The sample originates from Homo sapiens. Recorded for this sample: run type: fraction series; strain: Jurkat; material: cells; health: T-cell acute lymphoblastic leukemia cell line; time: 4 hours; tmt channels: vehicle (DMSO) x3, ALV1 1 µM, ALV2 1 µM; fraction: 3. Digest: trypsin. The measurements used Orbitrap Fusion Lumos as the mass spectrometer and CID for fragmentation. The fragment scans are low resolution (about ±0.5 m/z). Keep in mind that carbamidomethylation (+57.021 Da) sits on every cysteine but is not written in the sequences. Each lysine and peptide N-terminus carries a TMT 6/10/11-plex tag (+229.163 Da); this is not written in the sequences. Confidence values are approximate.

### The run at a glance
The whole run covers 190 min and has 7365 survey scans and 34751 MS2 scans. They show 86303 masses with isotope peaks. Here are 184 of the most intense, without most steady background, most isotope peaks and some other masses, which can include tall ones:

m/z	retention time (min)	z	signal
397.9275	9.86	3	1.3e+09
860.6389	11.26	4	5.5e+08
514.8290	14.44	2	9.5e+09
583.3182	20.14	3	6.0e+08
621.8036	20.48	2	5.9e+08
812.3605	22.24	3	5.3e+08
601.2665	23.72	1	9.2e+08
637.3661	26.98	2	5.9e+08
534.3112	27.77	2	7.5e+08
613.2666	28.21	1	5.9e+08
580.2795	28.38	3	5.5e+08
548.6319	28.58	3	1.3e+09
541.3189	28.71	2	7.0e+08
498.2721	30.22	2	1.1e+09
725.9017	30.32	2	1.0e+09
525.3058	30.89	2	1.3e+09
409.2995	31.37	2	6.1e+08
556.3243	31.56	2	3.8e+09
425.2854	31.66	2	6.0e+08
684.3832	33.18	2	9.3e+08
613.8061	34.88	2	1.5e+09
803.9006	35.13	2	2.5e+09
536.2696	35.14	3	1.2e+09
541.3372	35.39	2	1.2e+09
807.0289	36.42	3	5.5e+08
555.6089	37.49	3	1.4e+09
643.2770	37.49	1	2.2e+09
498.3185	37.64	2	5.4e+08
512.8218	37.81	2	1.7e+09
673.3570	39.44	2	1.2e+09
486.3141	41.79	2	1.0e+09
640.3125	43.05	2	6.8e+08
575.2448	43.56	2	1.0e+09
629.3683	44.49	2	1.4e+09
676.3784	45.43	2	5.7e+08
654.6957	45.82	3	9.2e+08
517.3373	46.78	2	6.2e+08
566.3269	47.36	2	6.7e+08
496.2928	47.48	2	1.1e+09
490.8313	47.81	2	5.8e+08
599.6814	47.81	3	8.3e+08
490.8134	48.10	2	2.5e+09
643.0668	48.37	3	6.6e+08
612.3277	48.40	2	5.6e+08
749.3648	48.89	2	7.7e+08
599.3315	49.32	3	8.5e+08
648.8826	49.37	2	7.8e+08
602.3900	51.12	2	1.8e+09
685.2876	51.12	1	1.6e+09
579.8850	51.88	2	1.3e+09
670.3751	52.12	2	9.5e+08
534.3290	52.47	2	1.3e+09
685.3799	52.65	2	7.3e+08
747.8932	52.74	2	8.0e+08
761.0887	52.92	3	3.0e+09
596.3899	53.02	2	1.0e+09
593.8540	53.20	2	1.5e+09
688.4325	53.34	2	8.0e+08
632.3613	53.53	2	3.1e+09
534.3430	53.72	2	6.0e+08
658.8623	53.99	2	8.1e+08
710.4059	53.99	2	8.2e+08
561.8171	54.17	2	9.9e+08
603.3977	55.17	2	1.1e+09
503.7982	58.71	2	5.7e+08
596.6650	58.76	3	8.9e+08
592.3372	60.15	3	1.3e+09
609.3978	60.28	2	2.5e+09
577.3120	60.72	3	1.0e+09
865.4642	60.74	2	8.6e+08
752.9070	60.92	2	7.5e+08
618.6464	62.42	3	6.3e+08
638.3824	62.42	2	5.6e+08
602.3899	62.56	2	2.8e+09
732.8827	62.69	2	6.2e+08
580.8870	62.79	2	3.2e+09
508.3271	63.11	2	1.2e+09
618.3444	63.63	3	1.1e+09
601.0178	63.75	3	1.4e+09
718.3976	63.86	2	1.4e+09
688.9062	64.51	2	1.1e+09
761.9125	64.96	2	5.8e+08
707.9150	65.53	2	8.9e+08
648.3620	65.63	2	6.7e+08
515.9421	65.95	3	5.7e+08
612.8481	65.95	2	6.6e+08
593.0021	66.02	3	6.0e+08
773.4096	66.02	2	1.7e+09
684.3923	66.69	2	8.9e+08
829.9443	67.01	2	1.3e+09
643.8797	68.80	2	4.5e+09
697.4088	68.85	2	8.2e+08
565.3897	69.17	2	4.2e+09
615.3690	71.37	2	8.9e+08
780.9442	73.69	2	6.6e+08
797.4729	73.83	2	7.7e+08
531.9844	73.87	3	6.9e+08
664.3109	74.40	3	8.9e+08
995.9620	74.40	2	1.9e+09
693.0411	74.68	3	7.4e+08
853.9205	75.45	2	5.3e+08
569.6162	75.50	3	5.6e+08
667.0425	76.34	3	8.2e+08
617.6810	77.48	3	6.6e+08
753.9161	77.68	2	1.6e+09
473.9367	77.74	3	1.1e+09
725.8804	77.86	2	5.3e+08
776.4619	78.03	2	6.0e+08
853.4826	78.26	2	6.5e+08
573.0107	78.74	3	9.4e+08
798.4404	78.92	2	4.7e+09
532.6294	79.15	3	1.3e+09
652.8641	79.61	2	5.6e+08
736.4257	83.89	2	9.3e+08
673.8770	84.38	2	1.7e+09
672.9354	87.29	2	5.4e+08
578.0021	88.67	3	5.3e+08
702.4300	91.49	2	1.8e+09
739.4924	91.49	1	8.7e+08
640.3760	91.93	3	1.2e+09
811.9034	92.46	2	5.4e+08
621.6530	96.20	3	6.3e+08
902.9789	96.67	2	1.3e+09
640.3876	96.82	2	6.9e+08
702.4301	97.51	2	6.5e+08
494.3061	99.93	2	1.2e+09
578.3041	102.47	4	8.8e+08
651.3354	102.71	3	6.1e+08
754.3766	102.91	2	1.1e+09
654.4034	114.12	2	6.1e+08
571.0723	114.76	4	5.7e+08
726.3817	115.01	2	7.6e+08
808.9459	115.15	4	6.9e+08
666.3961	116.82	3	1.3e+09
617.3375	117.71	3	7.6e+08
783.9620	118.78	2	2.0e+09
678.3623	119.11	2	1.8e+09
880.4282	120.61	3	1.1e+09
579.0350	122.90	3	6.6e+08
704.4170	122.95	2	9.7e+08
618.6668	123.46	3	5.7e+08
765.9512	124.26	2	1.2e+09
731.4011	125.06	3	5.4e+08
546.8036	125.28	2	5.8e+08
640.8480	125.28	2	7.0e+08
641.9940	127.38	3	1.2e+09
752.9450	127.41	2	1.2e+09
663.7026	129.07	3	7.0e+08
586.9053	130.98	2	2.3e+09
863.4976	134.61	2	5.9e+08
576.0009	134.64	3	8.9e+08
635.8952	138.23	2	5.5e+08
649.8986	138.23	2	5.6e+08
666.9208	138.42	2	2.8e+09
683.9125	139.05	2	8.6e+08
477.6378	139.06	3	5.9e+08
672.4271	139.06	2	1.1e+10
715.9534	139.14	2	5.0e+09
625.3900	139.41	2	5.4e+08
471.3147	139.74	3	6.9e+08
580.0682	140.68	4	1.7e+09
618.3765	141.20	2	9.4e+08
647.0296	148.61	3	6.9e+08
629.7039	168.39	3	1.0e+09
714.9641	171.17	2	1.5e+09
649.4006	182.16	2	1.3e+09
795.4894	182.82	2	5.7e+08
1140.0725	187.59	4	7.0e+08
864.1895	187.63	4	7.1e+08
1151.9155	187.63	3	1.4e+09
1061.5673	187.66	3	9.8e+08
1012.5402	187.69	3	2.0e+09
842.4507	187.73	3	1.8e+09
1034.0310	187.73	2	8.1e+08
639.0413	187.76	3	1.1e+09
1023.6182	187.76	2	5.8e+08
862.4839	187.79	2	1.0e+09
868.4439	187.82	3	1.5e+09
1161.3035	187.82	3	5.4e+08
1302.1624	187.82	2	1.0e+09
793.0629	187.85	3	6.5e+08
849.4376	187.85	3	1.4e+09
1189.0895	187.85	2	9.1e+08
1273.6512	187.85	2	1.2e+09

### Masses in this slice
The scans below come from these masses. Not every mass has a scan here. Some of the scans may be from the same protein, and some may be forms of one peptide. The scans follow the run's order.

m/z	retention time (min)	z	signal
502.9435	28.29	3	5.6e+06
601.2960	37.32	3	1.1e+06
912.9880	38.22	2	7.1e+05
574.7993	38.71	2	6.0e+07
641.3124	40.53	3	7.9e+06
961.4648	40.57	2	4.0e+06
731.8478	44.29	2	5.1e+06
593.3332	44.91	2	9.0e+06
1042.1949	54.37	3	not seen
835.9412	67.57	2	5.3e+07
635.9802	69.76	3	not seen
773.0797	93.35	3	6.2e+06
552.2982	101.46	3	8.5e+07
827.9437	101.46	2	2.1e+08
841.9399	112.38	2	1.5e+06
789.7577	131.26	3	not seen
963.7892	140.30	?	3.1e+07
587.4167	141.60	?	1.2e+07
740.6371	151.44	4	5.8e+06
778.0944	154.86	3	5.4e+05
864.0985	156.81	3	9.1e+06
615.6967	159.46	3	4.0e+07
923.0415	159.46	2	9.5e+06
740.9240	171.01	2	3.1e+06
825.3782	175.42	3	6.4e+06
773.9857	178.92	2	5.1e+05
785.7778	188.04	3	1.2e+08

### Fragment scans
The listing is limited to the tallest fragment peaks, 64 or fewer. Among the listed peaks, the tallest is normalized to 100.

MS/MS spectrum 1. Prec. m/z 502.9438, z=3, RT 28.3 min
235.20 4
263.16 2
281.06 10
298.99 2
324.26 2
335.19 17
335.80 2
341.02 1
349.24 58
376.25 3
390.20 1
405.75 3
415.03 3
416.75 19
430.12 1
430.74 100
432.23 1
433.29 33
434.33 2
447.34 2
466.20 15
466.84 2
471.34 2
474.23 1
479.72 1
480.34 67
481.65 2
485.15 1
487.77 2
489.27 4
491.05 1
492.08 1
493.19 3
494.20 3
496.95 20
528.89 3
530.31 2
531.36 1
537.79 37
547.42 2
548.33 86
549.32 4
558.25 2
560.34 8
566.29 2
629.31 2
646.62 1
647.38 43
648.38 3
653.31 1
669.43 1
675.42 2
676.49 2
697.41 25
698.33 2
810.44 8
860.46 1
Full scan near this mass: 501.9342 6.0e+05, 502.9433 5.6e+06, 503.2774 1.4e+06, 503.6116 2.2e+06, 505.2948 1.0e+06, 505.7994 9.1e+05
Top candidate: CLGHYVN(+0.98)GK, confident, 99%
Protein: Aldehyde dehydrogenase family 16 member A1 (ALDH16A1, Q8IZ83)
Labelled peaks:
y1 376.25
y2 433.29
y3 548.33
y4 647.38
y5 810.44
y5^2 405.75
b3 560.34
b4 697.41
b4^2 349.24
b5^2 430.74
b6^2 480.34
b7^2 537.79
b8^2 566.29
b7-H2O^2 528.89
p-H2O^3 496.95
y2 M+1 434.33
y3 M+1 549.32
y4 M+1 648.38
b4 M+1 698.33

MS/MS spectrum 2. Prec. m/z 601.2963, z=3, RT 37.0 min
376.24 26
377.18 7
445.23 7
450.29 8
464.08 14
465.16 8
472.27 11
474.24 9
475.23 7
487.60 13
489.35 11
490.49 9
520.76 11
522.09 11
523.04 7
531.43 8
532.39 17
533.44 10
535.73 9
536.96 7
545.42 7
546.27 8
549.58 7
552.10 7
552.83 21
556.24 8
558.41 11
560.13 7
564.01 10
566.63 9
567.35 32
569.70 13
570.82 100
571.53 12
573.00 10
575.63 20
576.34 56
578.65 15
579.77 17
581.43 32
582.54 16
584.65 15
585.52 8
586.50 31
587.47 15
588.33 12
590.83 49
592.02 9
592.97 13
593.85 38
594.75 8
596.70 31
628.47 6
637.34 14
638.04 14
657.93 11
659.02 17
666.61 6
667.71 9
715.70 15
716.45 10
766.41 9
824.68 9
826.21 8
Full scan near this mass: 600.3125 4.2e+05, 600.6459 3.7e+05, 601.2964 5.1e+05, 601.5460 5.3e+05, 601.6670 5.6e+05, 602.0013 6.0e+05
Top candidate: none found

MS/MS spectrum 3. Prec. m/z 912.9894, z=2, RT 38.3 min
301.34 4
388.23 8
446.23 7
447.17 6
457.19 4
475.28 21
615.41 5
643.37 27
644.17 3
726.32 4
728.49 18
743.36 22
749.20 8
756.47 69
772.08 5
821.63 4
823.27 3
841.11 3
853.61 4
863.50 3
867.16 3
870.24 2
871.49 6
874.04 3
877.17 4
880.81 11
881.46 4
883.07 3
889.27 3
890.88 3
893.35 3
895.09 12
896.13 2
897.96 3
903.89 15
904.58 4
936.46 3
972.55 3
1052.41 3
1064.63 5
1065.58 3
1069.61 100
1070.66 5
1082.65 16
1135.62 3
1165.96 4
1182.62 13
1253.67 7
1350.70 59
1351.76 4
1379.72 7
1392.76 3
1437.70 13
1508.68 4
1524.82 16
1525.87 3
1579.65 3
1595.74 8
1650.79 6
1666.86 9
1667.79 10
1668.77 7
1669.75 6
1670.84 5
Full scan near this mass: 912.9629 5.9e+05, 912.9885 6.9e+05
Top candidate: ASSPALPTQPAEEAAR, confident, 99%
Protein: Cyclic AMP-responsive element-binding protein 1 (CREB1, P16220)
Labelled peaks:
y4 446.23
y7 743.36
y8 871.49
y9 972.55
y10 1069.61
y11 1182.62
y12 1253.67
y13 1350.70
y14 1437.70
y15 1524.82
b1 301.34
b2 388.23
b3 475.28
b5 643.37
b6 756.47
b7 853.61
b9 1082.65
b12 1379.72
b13 1508.68
b15 1650.79
y7-NH3 726.32
y10-NH3 1052.41
b3-H2O 457.19
b8-H2O 936.46
b9-H2O 1064.63
a5 615.41
a6 728.49
p-H2O^2 903.89
y10 M+1 1070.66
y15 M+1 1525.87

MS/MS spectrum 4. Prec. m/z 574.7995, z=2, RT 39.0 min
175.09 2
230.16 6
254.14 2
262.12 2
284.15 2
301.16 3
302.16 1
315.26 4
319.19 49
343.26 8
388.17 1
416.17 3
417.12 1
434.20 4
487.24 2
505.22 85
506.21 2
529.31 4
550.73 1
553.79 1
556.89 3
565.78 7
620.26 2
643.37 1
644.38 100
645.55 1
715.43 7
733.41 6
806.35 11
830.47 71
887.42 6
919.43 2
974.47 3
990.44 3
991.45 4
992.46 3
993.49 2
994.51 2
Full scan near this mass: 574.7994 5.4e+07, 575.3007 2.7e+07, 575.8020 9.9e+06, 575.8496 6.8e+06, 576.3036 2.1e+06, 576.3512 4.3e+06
Top candidate: IWDAN(+0.98)GSR, confident, 99%
Protein: Thymidylate synthase (TYMS, P04818)
Labelled peaks:
y1 175.09
y2 262.12
y3 319.19
y4 434.20
y5 505.22
y6 620.26
y7 806.35
b1 343.26
b2 529.31
b3 644.38
b4 715.43
b5 830.47
b6 887.42
b7 974.47
y3-H2O 301.16
y4-H2O 416.17
y5-H2O 487.24
a1 315.26
p-H2O^2 565.78
y5 M+1 506.21
b3 M+1 645.55

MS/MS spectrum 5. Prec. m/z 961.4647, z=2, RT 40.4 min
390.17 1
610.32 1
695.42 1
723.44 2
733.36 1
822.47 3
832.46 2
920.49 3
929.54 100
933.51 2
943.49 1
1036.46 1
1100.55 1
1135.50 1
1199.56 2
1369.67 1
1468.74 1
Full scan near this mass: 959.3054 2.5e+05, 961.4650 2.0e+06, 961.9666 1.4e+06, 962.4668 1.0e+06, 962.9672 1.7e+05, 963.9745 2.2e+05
Top candidate: CYGIVTM(+15.99)SSSTEVSR, probable, 90%
Protein: SAFB-like transcription modulator (SLTM, Q9NWH9)
Labelled peaks:
b3 610.32
b4 723.44
b5 822.47

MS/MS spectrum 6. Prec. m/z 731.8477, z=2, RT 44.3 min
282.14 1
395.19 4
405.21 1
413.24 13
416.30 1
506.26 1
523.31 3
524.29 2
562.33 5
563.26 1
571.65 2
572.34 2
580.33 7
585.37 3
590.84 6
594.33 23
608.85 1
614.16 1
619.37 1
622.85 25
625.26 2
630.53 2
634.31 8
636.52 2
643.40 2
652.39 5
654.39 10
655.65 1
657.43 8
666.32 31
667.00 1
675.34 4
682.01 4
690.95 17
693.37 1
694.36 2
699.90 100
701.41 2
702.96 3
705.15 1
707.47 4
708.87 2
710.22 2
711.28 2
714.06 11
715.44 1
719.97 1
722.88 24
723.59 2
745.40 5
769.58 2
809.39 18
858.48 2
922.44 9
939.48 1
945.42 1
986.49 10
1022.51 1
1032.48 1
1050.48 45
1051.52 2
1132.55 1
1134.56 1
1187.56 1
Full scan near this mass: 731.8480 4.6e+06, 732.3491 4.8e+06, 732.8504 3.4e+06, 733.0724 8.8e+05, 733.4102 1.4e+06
Top candidate: GEM(+15.99)MDLQHGSL, probable, 95%
Protein: L-lactate dehydrogenase B chain (LDHB, P07195) (or a close relative)
Labelled peaks:
y4 413.24
y6 654.39
b5 809.39
b6 922.44
b7 1050.48
b8^2 594.33
b9^2 622.85
y4-H2O 395.19
y5-H2O 523.31
b10-H2O^2 657.43
a4 or b10^2 666.32
p-H2O^2 722.88
b7 M+1 1051.52

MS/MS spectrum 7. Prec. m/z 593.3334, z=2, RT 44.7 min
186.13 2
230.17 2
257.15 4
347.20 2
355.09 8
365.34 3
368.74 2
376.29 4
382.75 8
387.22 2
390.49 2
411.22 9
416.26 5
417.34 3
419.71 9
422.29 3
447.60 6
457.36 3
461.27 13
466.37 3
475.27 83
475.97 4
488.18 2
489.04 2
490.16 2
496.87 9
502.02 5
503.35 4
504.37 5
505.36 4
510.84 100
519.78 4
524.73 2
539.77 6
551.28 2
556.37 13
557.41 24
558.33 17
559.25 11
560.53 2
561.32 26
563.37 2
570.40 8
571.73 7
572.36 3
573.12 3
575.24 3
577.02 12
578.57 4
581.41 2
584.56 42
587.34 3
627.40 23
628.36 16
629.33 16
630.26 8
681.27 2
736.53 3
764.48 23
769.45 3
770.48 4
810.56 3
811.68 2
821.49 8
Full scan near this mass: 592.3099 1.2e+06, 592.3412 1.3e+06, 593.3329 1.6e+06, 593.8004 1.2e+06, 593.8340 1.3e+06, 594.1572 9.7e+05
Top candidate: NLVAHGQAF, confident, 99%
Protein: Armadillo repeat-containing protein 6 (ARMC6, Q6NXE6)
Labelled peaks:
y4 422.29
y5 559.25
b2 457.36
b3 556.37
b4 627.40
b5 764.48
b5^2 382.75
b6 821.49
b6^2 411.22
b7^2 475.27
b8^2 510.84
y3-H2O 347.20
p-H2O^2 584.56

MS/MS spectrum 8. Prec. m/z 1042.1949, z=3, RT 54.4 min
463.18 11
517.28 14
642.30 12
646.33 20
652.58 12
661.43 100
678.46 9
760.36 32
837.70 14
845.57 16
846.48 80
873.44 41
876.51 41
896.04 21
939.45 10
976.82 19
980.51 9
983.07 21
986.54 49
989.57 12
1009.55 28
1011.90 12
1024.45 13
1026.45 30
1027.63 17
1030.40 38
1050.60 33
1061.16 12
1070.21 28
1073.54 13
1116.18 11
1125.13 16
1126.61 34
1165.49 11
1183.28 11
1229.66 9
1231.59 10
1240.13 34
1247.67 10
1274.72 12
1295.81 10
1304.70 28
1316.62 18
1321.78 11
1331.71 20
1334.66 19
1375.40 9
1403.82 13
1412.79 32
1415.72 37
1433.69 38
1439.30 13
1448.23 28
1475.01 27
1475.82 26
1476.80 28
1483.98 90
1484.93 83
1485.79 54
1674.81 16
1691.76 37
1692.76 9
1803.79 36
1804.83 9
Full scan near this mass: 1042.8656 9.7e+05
Top candidate: ASEENLLSSSSVPSADRDSSPTTNSK, confident, 99%
Protein: Eukaryotic translation initiation factor 4E transporter (EIF4ENIF1, Q9NRA8)
Labelled peaks:
y2 463.18
y4 678.46
y6 876.51
y8 1050.60
y9 1165.49
y10 1321.78
y14 1691.76
y14^2 846.48
y15^2 896.04
y16^2 939.45
y17^2 983.07
y18^2 1026.45
y19^2 1070.21
y20^2 1126.61
y21^2 1183.28
y22^2 1240.13
y25^2 1412.79
b3 517.28
b4 646.33
b5 760.36
b6 873.44
b7 986.54
b8 1073.54
b10 1247.67
b11 1334.66
b12 1433.69
b16 1803.79
b17^2 980.51
b20^2 1125.13
b23^2 1274.72
b24^2 1331.71
b25^2 1375.40
y14-NH3 1674.81
y19-H2O^2 1061.16
y23-H2O^2 1295.81
y25-H2O^2 1403.82
b10-H2O 1229.66
b11-H2O 1316.62
b12-H2O 1415.72
b20-H2O^2 1116.18
y23^2 or y10-NH3 1304.70
y14 M+1 1692.76
b16 M+1 1804.83

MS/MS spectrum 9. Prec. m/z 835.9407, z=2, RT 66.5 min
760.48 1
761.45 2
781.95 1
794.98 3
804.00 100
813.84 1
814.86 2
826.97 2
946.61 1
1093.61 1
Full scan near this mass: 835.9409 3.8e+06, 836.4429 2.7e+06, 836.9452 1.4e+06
Top candidate: TGTGTLSVFGM(+15.99)QAR, possible, 60%
Protein: Thymidylate synthase (TYMS, P04818), if the peptide is right
Labelled peaks: none made

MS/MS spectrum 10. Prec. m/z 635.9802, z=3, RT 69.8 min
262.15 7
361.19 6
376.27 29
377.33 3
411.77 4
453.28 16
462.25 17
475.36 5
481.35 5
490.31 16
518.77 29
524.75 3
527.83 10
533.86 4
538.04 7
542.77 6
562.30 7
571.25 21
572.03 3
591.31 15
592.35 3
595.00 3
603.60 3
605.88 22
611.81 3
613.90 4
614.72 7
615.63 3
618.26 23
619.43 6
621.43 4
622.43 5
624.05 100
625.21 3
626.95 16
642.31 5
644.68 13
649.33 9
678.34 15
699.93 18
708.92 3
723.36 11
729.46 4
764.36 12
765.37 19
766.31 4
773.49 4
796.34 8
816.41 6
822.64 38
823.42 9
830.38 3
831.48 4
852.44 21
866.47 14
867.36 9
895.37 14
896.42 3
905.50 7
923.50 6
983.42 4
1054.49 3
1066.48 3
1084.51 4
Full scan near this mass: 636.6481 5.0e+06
Top candidate: CYGIVTMSSSTEVSR, confident, 99%
Protein: SAFB-like transcription modulator (SLTM, Q9NWH9)
Labelled peaks:
y2 262.15
y3 361.19
y4 490.31
y5 591.31
y6 678.34
y7 765.37
y8 852.44
y9 983.42
y10 1084.51
y10^2 542.77
b4 723.36
b6 923.50
b6^2 462.25
b7 1054.49
b7^2 527.83
b8^2 571.25
b11^2 708.92
b12^2 773.49
b13^2 822.64
b14^2 866.47
y10-H2O 1066.48
b6-H2O 905.50
b7-H2O^2 518.77
b8-H2O^2 562.30
b9-H2O^2 605.88
b11-H2O^2 699.93
b12-H2O^2 764.36
y7 M+1 766.31

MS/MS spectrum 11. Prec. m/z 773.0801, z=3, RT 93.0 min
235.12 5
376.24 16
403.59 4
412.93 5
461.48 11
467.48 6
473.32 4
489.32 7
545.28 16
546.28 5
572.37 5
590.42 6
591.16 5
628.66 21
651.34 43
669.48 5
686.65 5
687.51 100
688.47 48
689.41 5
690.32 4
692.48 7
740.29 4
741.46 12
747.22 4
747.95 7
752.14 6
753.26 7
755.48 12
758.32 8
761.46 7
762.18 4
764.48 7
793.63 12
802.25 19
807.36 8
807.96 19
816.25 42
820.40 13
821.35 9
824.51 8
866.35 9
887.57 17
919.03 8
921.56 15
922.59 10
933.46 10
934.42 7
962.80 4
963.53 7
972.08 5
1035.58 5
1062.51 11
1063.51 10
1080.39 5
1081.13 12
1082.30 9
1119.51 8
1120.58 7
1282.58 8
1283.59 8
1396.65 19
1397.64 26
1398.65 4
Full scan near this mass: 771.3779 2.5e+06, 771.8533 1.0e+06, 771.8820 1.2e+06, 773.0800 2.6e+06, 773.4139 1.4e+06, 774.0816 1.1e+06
Top candidate: AEDFQIEGYNPHPTIK, confident, 99%
Protein: Thymidylate synthase (TYMS, P04818)
Labelled peaks:
y1 376.24
y2 489.32
y3 590.42
y4 687.51
y5 824.51
y5^2 412.93
y6 921.56
y6^2 461.48
y7 1035.58
y9^2 628.66
b3 545.28
b4 692.48
b5 820.40
b6 933.46
b7 1062.51
b8 1119.51
b9 1282.58
b10 1396.65
b12^2 816.25
y3-H2O 572.37
y4-H2O 669.48
b3 M+1 546.28
y4 M+1 688.47
b5 M+1 821.35
y6 M+1 922.59
b6 M+1 934.42
b8 M+1 1120.58
b9 M+1 1283.59

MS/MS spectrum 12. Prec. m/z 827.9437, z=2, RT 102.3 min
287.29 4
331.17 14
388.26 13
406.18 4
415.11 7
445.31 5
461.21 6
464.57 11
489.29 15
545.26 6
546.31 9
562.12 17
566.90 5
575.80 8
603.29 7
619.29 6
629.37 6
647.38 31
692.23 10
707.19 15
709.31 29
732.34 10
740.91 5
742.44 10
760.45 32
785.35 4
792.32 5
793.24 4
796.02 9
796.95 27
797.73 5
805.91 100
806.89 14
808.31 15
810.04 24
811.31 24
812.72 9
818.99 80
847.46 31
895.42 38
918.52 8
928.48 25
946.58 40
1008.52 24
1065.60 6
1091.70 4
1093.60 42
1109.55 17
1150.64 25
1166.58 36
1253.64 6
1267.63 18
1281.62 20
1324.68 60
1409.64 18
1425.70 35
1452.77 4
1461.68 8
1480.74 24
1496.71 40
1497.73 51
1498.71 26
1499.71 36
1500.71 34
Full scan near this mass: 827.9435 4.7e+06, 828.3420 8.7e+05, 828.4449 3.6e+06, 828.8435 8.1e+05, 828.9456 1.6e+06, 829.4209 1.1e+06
Top candidate: TGTGTLSVFGMQAR, confident, 99%
Protein: Thymidylate synthase (TYMS, P04818)
Labelled peaks:
y5 562.12
y6 709.31
y7 808.31
y8 895.42
y9 1008.52
y10 1109.55
y11 1166.58
y12 1267.63
y13 1324.68
b1 331.17
b2 388.26
b3 489.29
b4 546.31
b5 647.38
b6 760.45
b7 847.46
b8 946.58
b9 1093.60
b10 1150.64
b11 1281.62
b12 1409.64
b13 1480.74
y5-NH3 545.26
y6-NH3 692.23
y10-H2O 1091.70
b5-H2O 629.37
b6-H2O 742.44
b8-H2O 928.48
a3 461.21
a5 619.29
a6 732.34
a8 918.52
a9 1065.60
a11 1253.64
a13 1452.77
p-H2O^2 818.99

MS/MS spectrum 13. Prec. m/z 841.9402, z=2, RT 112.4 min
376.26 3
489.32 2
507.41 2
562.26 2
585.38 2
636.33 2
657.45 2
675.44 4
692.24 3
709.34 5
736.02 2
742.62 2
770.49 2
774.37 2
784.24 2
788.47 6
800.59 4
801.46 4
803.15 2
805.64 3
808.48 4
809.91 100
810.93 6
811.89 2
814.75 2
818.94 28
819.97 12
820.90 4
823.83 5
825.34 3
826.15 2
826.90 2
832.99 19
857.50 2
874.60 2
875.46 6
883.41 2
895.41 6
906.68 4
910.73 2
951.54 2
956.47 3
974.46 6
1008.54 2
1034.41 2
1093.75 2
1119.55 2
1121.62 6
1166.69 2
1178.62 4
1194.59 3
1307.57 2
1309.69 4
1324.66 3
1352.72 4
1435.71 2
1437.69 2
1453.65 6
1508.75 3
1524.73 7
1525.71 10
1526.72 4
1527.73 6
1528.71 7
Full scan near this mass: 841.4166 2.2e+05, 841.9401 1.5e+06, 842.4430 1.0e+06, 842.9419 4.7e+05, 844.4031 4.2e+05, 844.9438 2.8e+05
Relative to scan 12, this peptide measures about 27.99 Da heavier. Shared peaks include that scan's b3, y5, y6, y7, y8 and y9. Moved by the same mass: scan 12's b5 to 675.44, b6 to 788.47, b7 to 875.46, b8 to 974.46, b9 to 1121.62.
Top candidate: TGTGT(+27.99)LSVFGMQAR, likely, 80% or T(+27.99)GTGTLSVFGMQAR, unlikely, 5%
Too few site-determining ions to place the modification firmly.
Protein: Thymidylate synthase (TYMS, P04818)
Labelled peaks (top candidate):
y5 562.26
y6 709.34
y7 808.48
y8 895.41
y9 1008.54
y11 1194.59
y13 1352.72
b3 489.32
b5 675.44
b6 788.47
b7 875.46
b8 974.46
b9 1121.62
b10 1178.62
b11 1309.69
b12 1437.69
b13 1508.75
y6-NH3 692.24
y10-H2O 1119.55
b7-H2O 857.50
b8-H2O 956.47
p-H2O^2 832.99

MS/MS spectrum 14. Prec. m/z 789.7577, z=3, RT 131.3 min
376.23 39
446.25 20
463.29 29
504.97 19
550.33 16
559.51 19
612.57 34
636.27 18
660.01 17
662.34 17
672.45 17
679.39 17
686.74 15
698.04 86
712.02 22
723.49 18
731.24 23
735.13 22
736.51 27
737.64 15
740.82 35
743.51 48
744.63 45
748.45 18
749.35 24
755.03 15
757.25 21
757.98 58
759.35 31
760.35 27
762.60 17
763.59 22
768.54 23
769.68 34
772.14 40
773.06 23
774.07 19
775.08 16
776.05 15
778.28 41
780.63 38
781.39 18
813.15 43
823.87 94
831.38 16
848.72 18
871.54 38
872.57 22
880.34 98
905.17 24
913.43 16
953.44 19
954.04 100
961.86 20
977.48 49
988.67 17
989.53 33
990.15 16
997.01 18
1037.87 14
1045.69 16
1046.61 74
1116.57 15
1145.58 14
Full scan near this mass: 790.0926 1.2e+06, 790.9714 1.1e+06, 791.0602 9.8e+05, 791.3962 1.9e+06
Top candidate: no reliable match

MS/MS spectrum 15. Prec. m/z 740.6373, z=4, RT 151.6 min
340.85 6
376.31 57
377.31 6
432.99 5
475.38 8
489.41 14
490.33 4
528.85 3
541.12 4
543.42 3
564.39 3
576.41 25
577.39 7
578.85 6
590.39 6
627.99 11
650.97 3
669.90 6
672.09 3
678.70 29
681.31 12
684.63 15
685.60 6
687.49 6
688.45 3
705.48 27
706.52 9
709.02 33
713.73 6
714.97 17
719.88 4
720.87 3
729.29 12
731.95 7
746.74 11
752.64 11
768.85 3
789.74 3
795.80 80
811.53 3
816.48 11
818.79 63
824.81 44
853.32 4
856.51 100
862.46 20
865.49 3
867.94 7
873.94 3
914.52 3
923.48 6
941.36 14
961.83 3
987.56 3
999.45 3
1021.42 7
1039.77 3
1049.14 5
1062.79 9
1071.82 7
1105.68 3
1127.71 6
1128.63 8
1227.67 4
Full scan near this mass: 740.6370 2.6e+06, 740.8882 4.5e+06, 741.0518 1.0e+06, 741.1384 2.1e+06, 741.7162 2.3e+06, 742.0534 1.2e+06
Top candidate: EAIHALSSSEDGGHIFCTLESLK, confident, 99%
Protein: Telomere length regulation protein TEL2 homolog (TELO2, Q9Y4R8)
Labelled peaks:
y1 376.31
y2 489.41
y3 576.41
y4 705.48
b3 543.42
b16^2 941.36
b17^3 681.31
b18^3 714.97
b19^3 752.64
b21^3 824.81
y4-H2O 687.49
b18-H2O^2 1062.79
b10^2 or b16^3 627.99
y12^2 or b20^3 795.80
y5 or b21-H2O^3 818.79
y1 M+1 377.31
y2 M+1 490.33
y3 M+1 577.39
y4 M+1 706.52

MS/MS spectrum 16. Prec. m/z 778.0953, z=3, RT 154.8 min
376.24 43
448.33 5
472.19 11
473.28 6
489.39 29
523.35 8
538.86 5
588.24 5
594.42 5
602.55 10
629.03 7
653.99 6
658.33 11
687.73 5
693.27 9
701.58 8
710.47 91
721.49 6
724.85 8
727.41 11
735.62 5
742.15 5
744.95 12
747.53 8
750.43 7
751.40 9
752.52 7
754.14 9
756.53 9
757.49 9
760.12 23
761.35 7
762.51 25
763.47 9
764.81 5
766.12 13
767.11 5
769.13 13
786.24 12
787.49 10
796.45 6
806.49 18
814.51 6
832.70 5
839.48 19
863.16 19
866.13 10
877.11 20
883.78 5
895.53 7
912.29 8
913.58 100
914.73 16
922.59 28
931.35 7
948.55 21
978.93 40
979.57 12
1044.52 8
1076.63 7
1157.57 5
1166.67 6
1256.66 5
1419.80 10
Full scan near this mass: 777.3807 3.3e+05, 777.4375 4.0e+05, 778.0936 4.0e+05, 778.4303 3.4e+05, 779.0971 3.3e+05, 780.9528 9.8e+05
Top candidate: EGPTLSVPM(+15.99)VQGECLLK, confident, 99%
Protein: Zinc phosphodiesterase ELAC protein 2 (ELAC2, Q9BQ52)
Labelled peaks:
y1 376.24
y2 489.39
y3 602.55
y4 762.51
y6 948.55
y7 1076.63
y7^2 538.86
y10 1419.80
y10^2 710.47
y11^2 760.12
b5 727.41
b6 814.51
b7 913.58
b9 1157.57
b10 1256.66
b10^2 629.03
b11^2 693.27
b12^2 721.49
b13^2 786.24
b14^2 866.13
b15^2 922.59
b16^2 978.93
y10-H2O^2 701.58
b6-H2O 796.45
b7-H2O 895.53
y11-NH3^2 or y11-H2O^2 751.40
y4 M+1 763.47
b7 M+1 914.73

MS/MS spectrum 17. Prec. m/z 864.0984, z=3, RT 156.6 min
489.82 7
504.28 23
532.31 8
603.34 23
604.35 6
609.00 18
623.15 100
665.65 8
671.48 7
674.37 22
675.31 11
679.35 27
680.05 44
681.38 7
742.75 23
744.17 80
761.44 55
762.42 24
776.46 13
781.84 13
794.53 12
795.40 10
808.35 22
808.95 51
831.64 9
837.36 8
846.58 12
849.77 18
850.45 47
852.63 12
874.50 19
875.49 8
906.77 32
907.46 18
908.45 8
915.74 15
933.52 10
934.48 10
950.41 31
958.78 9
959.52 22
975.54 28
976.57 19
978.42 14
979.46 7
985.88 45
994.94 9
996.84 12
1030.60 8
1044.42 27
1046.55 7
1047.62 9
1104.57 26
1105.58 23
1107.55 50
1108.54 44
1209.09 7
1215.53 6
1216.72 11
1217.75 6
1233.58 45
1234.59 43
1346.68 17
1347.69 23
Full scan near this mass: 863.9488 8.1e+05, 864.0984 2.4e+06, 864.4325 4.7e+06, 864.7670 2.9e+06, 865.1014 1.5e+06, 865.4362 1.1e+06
Top candidate: NSTPFMAEHLEETLSAVTNNR, confident, 99%
Protein: Eukaryotic translation initiation factor 4E transporter (EIF4ENIF1, Q9NRA8)
Labelled peaks:
y4 504.28
y5 603.34
y6 674.37
y7 761.44
y8 874.50
y9 975.54
y10 1104.57
y11 1233.58
y12 1346.68
b3 532.31
b5 776.46
b6 907.46
b7 978.42
b8 1107.55
b9^2 623.15
b10^2 679.35
b11^2 744.17
b12^2 808.35
b14^2 915.74
y11-H2O 1215.53
y5 M+1 604.35
y6 M+1 675.31
y7 M+1 762.42
y8 M+1 875.49
b6 M+1 908.45
y9 M+1 976.57
b7 M+1 979.46
y10 M+1 1105.58
b8 M+1 1108.54
y11 M+1 1234.59

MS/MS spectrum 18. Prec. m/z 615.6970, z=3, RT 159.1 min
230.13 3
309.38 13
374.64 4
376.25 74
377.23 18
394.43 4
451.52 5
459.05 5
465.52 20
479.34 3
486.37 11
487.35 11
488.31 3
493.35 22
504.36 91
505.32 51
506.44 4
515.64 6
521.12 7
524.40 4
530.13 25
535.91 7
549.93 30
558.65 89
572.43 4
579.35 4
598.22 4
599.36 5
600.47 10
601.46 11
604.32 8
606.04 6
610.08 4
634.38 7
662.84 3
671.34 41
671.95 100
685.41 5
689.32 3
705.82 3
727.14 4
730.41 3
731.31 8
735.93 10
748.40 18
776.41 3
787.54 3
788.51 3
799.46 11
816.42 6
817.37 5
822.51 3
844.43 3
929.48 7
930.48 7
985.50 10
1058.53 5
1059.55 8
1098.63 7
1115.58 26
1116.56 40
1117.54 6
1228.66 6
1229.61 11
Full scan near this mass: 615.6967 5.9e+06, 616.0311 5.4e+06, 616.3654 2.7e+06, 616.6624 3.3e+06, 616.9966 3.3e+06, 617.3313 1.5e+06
Top candidate: ITQEDIEGILQK, confident, 99%
Protein: Pseudouridylate synthase TRUB1 (TRUB1, Q8WWH5)
Labelled peaks:
y1 376.25
y2 504.36
y3^2 309.38
y4 730.41
y5 787.54
y5^2 394.43
y6^2 459.05
b3 572.43
b5 816.42
b6 929.48
b6^2 465.52
b7 1058.53
b7^2 530.13
b8 1115.58
b8^2 558.65
b9 1228.66
b10^2 671.34
y2-H2O 486.37
y2-NH3 487.35
y3-NH3 600.47
b5-NH3 799.46
y1 M+1 377.23
y2-NH3 M+1 488.31

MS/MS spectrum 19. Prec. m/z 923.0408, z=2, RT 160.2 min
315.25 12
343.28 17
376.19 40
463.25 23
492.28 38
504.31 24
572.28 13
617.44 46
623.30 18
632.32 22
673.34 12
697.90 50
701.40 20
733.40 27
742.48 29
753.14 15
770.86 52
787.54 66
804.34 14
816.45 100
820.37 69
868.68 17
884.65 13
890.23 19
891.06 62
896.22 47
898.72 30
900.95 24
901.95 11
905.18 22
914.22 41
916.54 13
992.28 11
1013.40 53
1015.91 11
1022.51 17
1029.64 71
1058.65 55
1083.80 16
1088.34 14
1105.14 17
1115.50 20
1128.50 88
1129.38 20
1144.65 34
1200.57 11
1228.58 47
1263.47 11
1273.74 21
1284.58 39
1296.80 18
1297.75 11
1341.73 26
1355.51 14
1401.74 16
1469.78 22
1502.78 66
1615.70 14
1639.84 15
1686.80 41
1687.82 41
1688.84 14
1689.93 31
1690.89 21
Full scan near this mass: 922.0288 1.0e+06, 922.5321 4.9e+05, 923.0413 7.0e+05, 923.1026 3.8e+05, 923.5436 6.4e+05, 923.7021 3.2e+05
The same neutral mass as scan 18, in a different charge state. Recurring here: that scan's b3, b5, b7, b8, b9, y1, y2 and y5.
Top candidate: ITQEDIEGILQK, confident, 99%
Protein: Pseudouridylate synthase TRUB1 (TRUB1, Q8WWH5)
Labelled peaks:
y1 376.19
y2 504.31
y3 617.44
y5 787.54
y6 916.54
y7 1029.64
y8 1144.65
y9 1273.74
y10 1401.74
y11 1502.78
b1 343.28
b3 572.28
b4 701.40
b5 816.45
b7 1058.65
b8 1115.50
b9 1228.58
b10 1341.73
b11 1469.78
a1 315.25
a4 673.34
p-H2O^2 914.22

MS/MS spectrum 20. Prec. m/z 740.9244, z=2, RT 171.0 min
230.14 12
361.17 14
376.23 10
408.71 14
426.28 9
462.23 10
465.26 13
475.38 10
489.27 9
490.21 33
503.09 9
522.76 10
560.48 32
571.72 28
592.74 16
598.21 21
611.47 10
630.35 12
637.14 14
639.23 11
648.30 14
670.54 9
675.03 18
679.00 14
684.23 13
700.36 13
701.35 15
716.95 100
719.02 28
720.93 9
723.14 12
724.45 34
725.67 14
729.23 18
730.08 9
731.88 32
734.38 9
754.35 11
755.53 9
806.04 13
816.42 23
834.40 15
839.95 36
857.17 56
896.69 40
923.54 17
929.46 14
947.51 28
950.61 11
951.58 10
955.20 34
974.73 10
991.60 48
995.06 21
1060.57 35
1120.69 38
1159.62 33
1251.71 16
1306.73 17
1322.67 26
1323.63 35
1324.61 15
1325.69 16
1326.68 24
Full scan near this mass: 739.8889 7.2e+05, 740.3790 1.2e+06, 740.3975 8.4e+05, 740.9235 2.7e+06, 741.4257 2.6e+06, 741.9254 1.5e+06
Top candidate: MEGTVSLLVFR, confident, 99%
Protein: Partitioning defective 3 homolog (PARD3, Q8TEW0)
Labelled peaks:
y6 734.38
y9 991.60
y10 1120.69
b1 361.17
b2 490.21
b4 648.30
b6 834.40
b7 947.51
b8 1060.57
b9 1159.62
b10 1306.73
b6-H2O 816.42
b7-H2O 929.46
a2 462.23
b4-H2O or y5-NH3 630.35
p-H2O^2 731.88

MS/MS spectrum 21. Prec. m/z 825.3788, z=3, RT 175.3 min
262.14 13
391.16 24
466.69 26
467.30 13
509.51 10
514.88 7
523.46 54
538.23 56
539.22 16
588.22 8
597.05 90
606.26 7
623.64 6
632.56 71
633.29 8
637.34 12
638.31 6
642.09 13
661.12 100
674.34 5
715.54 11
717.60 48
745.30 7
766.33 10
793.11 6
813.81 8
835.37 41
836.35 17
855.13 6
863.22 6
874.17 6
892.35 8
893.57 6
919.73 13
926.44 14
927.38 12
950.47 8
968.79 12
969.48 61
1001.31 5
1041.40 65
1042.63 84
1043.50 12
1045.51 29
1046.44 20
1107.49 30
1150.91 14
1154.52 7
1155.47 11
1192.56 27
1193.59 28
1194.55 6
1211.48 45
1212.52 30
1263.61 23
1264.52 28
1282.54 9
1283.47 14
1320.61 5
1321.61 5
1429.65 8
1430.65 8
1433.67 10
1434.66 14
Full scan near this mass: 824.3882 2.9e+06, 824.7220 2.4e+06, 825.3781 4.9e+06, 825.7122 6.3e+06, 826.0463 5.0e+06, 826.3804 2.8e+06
Top candidate: CSEDNPLFAGIDCEVFESR, confident, 99%
Protein: Sarcoplasmic/endoplasmic reticulum calcium ATPase 3 (ATP2A3, Q93084)
Labelled peaks:
y2 262.14
y3 391.16
y4 538.23
y5 637.34
y6 766.33
y7 926.44
y8 1041.40
y9 1154.52
y10 1211.48
y11 1282.54
y11^2 642.09
y12 1429.65
y12^2 715.54
b5 835.37
b6^2 466.69
b7 1045.51
b7^2 523.46
b8 1192.56
b9 1263.61
b9^2 632.56
b10 1320.61
b10^2 661.12
b11 1433.67
b11^2 717.60
b13^2 855.13
b14^2 919.73
b15^2 968.79
b16^2 1042.63
b18^2 1150.91
y11-H2O 1264.52
b3-H2O 588.22
y4 M+1 539.22
y5 M+1 638.31
b5 M+1 836.35
b7 M+1 1046.44
y10 M+1 1212.52
b10 M+1 1321.61
y12 M+1 1430.65

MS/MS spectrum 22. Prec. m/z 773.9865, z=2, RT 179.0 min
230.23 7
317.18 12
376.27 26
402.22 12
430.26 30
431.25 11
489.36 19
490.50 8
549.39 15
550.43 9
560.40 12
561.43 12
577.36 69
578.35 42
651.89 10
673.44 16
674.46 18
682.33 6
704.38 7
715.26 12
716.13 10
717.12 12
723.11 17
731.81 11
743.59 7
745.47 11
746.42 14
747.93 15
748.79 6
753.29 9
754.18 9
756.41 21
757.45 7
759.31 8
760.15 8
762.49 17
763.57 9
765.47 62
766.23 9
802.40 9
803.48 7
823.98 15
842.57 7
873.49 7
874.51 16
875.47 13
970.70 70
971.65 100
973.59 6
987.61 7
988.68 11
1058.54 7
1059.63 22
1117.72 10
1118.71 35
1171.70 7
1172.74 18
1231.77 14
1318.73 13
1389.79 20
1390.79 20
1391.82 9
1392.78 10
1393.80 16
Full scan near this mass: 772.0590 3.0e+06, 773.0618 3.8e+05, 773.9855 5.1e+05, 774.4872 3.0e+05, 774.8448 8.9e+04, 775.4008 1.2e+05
Top candidate: SLFPAELALK, confident, 99%
Protein: Pseudouridylate synthase TRUB1 (TRUB1, Q8WWH5)
Labelled peaks:
y1 376.27
y2 489.36
y3 560.40
y4 673.44
y5 802.40
y6 873.49
y7 970.70
y8 1117.72
b1 317.18
b2 430.26
b3 577.36
b4 674.46
b5 745.47
b6 874.51
b7 987.61
b8 1058.54
b9 1171.70
a3 549.39
a2 or y5^2 402.22
p-H2O^2 765.47
b2 M+1 431.25
y2 M+1 490.50

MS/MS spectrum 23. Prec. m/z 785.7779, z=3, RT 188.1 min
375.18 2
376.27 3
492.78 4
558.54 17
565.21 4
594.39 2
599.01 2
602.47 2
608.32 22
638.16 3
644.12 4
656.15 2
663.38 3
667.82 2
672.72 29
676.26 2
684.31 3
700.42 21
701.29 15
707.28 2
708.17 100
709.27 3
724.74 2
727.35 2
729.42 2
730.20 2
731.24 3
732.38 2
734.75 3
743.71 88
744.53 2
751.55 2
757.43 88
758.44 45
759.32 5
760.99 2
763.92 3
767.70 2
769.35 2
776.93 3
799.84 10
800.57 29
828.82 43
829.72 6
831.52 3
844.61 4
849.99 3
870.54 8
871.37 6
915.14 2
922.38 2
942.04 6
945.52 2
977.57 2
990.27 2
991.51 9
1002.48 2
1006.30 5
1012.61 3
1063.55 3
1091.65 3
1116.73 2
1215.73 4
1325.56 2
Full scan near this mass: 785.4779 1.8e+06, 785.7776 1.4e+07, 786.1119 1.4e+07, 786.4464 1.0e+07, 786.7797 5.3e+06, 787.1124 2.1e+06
Top candidate: AMEAVLTGLVEAALGPEVLSR, confident, 99%
Protein: Telomere length regulation protein TEL2 homolog (TELO2, Q9Y4R8)
Labelled peaks:
y3 375.18
y6 700.42
y7 757.43
y8 870.54
y10 1012.61
b6 844.61
b7 945.52
b8 1002.48
b9^2 558.54
b10^2 608.32
b11^2 672.72
b12^2 708.17
b13^2 743.71
b14^2 799.84
b15^2 828.82
b18^2 991.51
b11-H2O^2 663.38
y7 M+1 758.44
y8 M+1 871.37

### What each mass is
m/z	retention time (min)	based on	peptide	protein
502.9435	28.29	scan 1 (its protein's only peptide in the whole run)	CLGHYVN(+0.98)GK	ALDH16A1 (rests on one peptide)
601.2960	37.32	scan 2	unassigned	-
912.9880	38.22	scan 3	ASSPALPTQPAEEAAR	CREB1
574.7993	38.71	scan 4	IWDAN(+0.98)GSR	TYMS
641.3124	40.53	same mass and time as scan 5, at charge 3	CYGIVTM(+15.99)SSSTEVSR	SLTM
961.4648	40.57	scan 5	CYGIVTM(+15.99)SSSTEVSR	SLTM
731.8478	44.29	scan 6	GEM(+15.99)MDLQHGSL	LDHB (or a close relative)
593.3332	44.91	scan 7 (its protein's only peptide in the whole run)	NLVAHGQAF	ARMC6 (rests on one peptide)
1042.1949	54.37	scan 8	ASEENLLSSSSVPSADRDSSPTTNSK	EIF4ENIF1
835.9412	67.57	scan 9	TGTGTLSVFGM(+15.99)QAR (uncertain)	TYMS, if the peptide is right
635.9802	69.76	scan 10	CYGIVTMSSSTEVSR	SLTM
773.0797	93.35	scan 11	AEDFQIEGYNPHPTIK	TYMS
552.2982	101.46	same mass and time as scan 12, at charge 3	TGTGTLSVFGMQAR	TYMS
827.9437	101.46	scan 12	TGTGTLSVFGMQAR	TYMS
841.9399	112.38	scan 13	TGTGT(+27.99)LSVFGMQAR (site uncertain)	TYMS
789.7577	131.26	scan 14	unassigned	-
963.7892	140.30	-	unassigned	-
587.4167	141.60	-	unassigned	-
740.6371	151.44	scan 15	EAIHALSSSEDGGHIFCTLESLK	TELO2
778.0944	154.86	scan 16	EGPTLSVPM(+15.99)VQGECLLK	ELAC2
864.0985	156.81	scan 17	NSTPFMAEHLEETLSAVTNNR	EIF4ENIF1
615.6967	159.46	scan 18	ITQEDIEGILQK	TRUB1
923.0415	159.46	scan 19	ITQEDIEGILQK	TRUB1
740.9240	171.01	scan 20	MEGTVSLLVFR	PARD3
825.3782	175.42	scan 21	CSEDNPLFAGIDCEVFESR	ATP2A3
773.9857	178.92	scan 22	SLFPAELALK	TRUB1
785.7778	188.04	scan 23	AMEAVLTGLVEAALGPEVLSR	TELO2

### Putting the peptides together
- Scans 4, 11, 12 and 13: 3 peptides of Thymidylate synthase (TYMS, P04818). These scans cover residues 51-64, 108-115 and 293-308 of its 313 residues. Scan 9 may belong here too.
- Scans 8 and 17: 2 peptides of Eukaryotic translation initiation factor 4E transporter (EIF4ENIF1, Q9NRA8). These scans cover residues 453-473 and 733-758 of its 985 residues.
- Scans 15 and 23: 2 peptides of Telomere length regulation protein TEL2 homolog (TELO2, Q9Y4R8). These scans cover residues 14-36 and 263-283 of its 837 residues.
- Scans 18, 19 and 22: 2 peptides of Pseudouridylate synthase TRUB1 (TRUB1, Q8WWH5). These scans cover residues 177-188 and 309-318 of its 349 residues.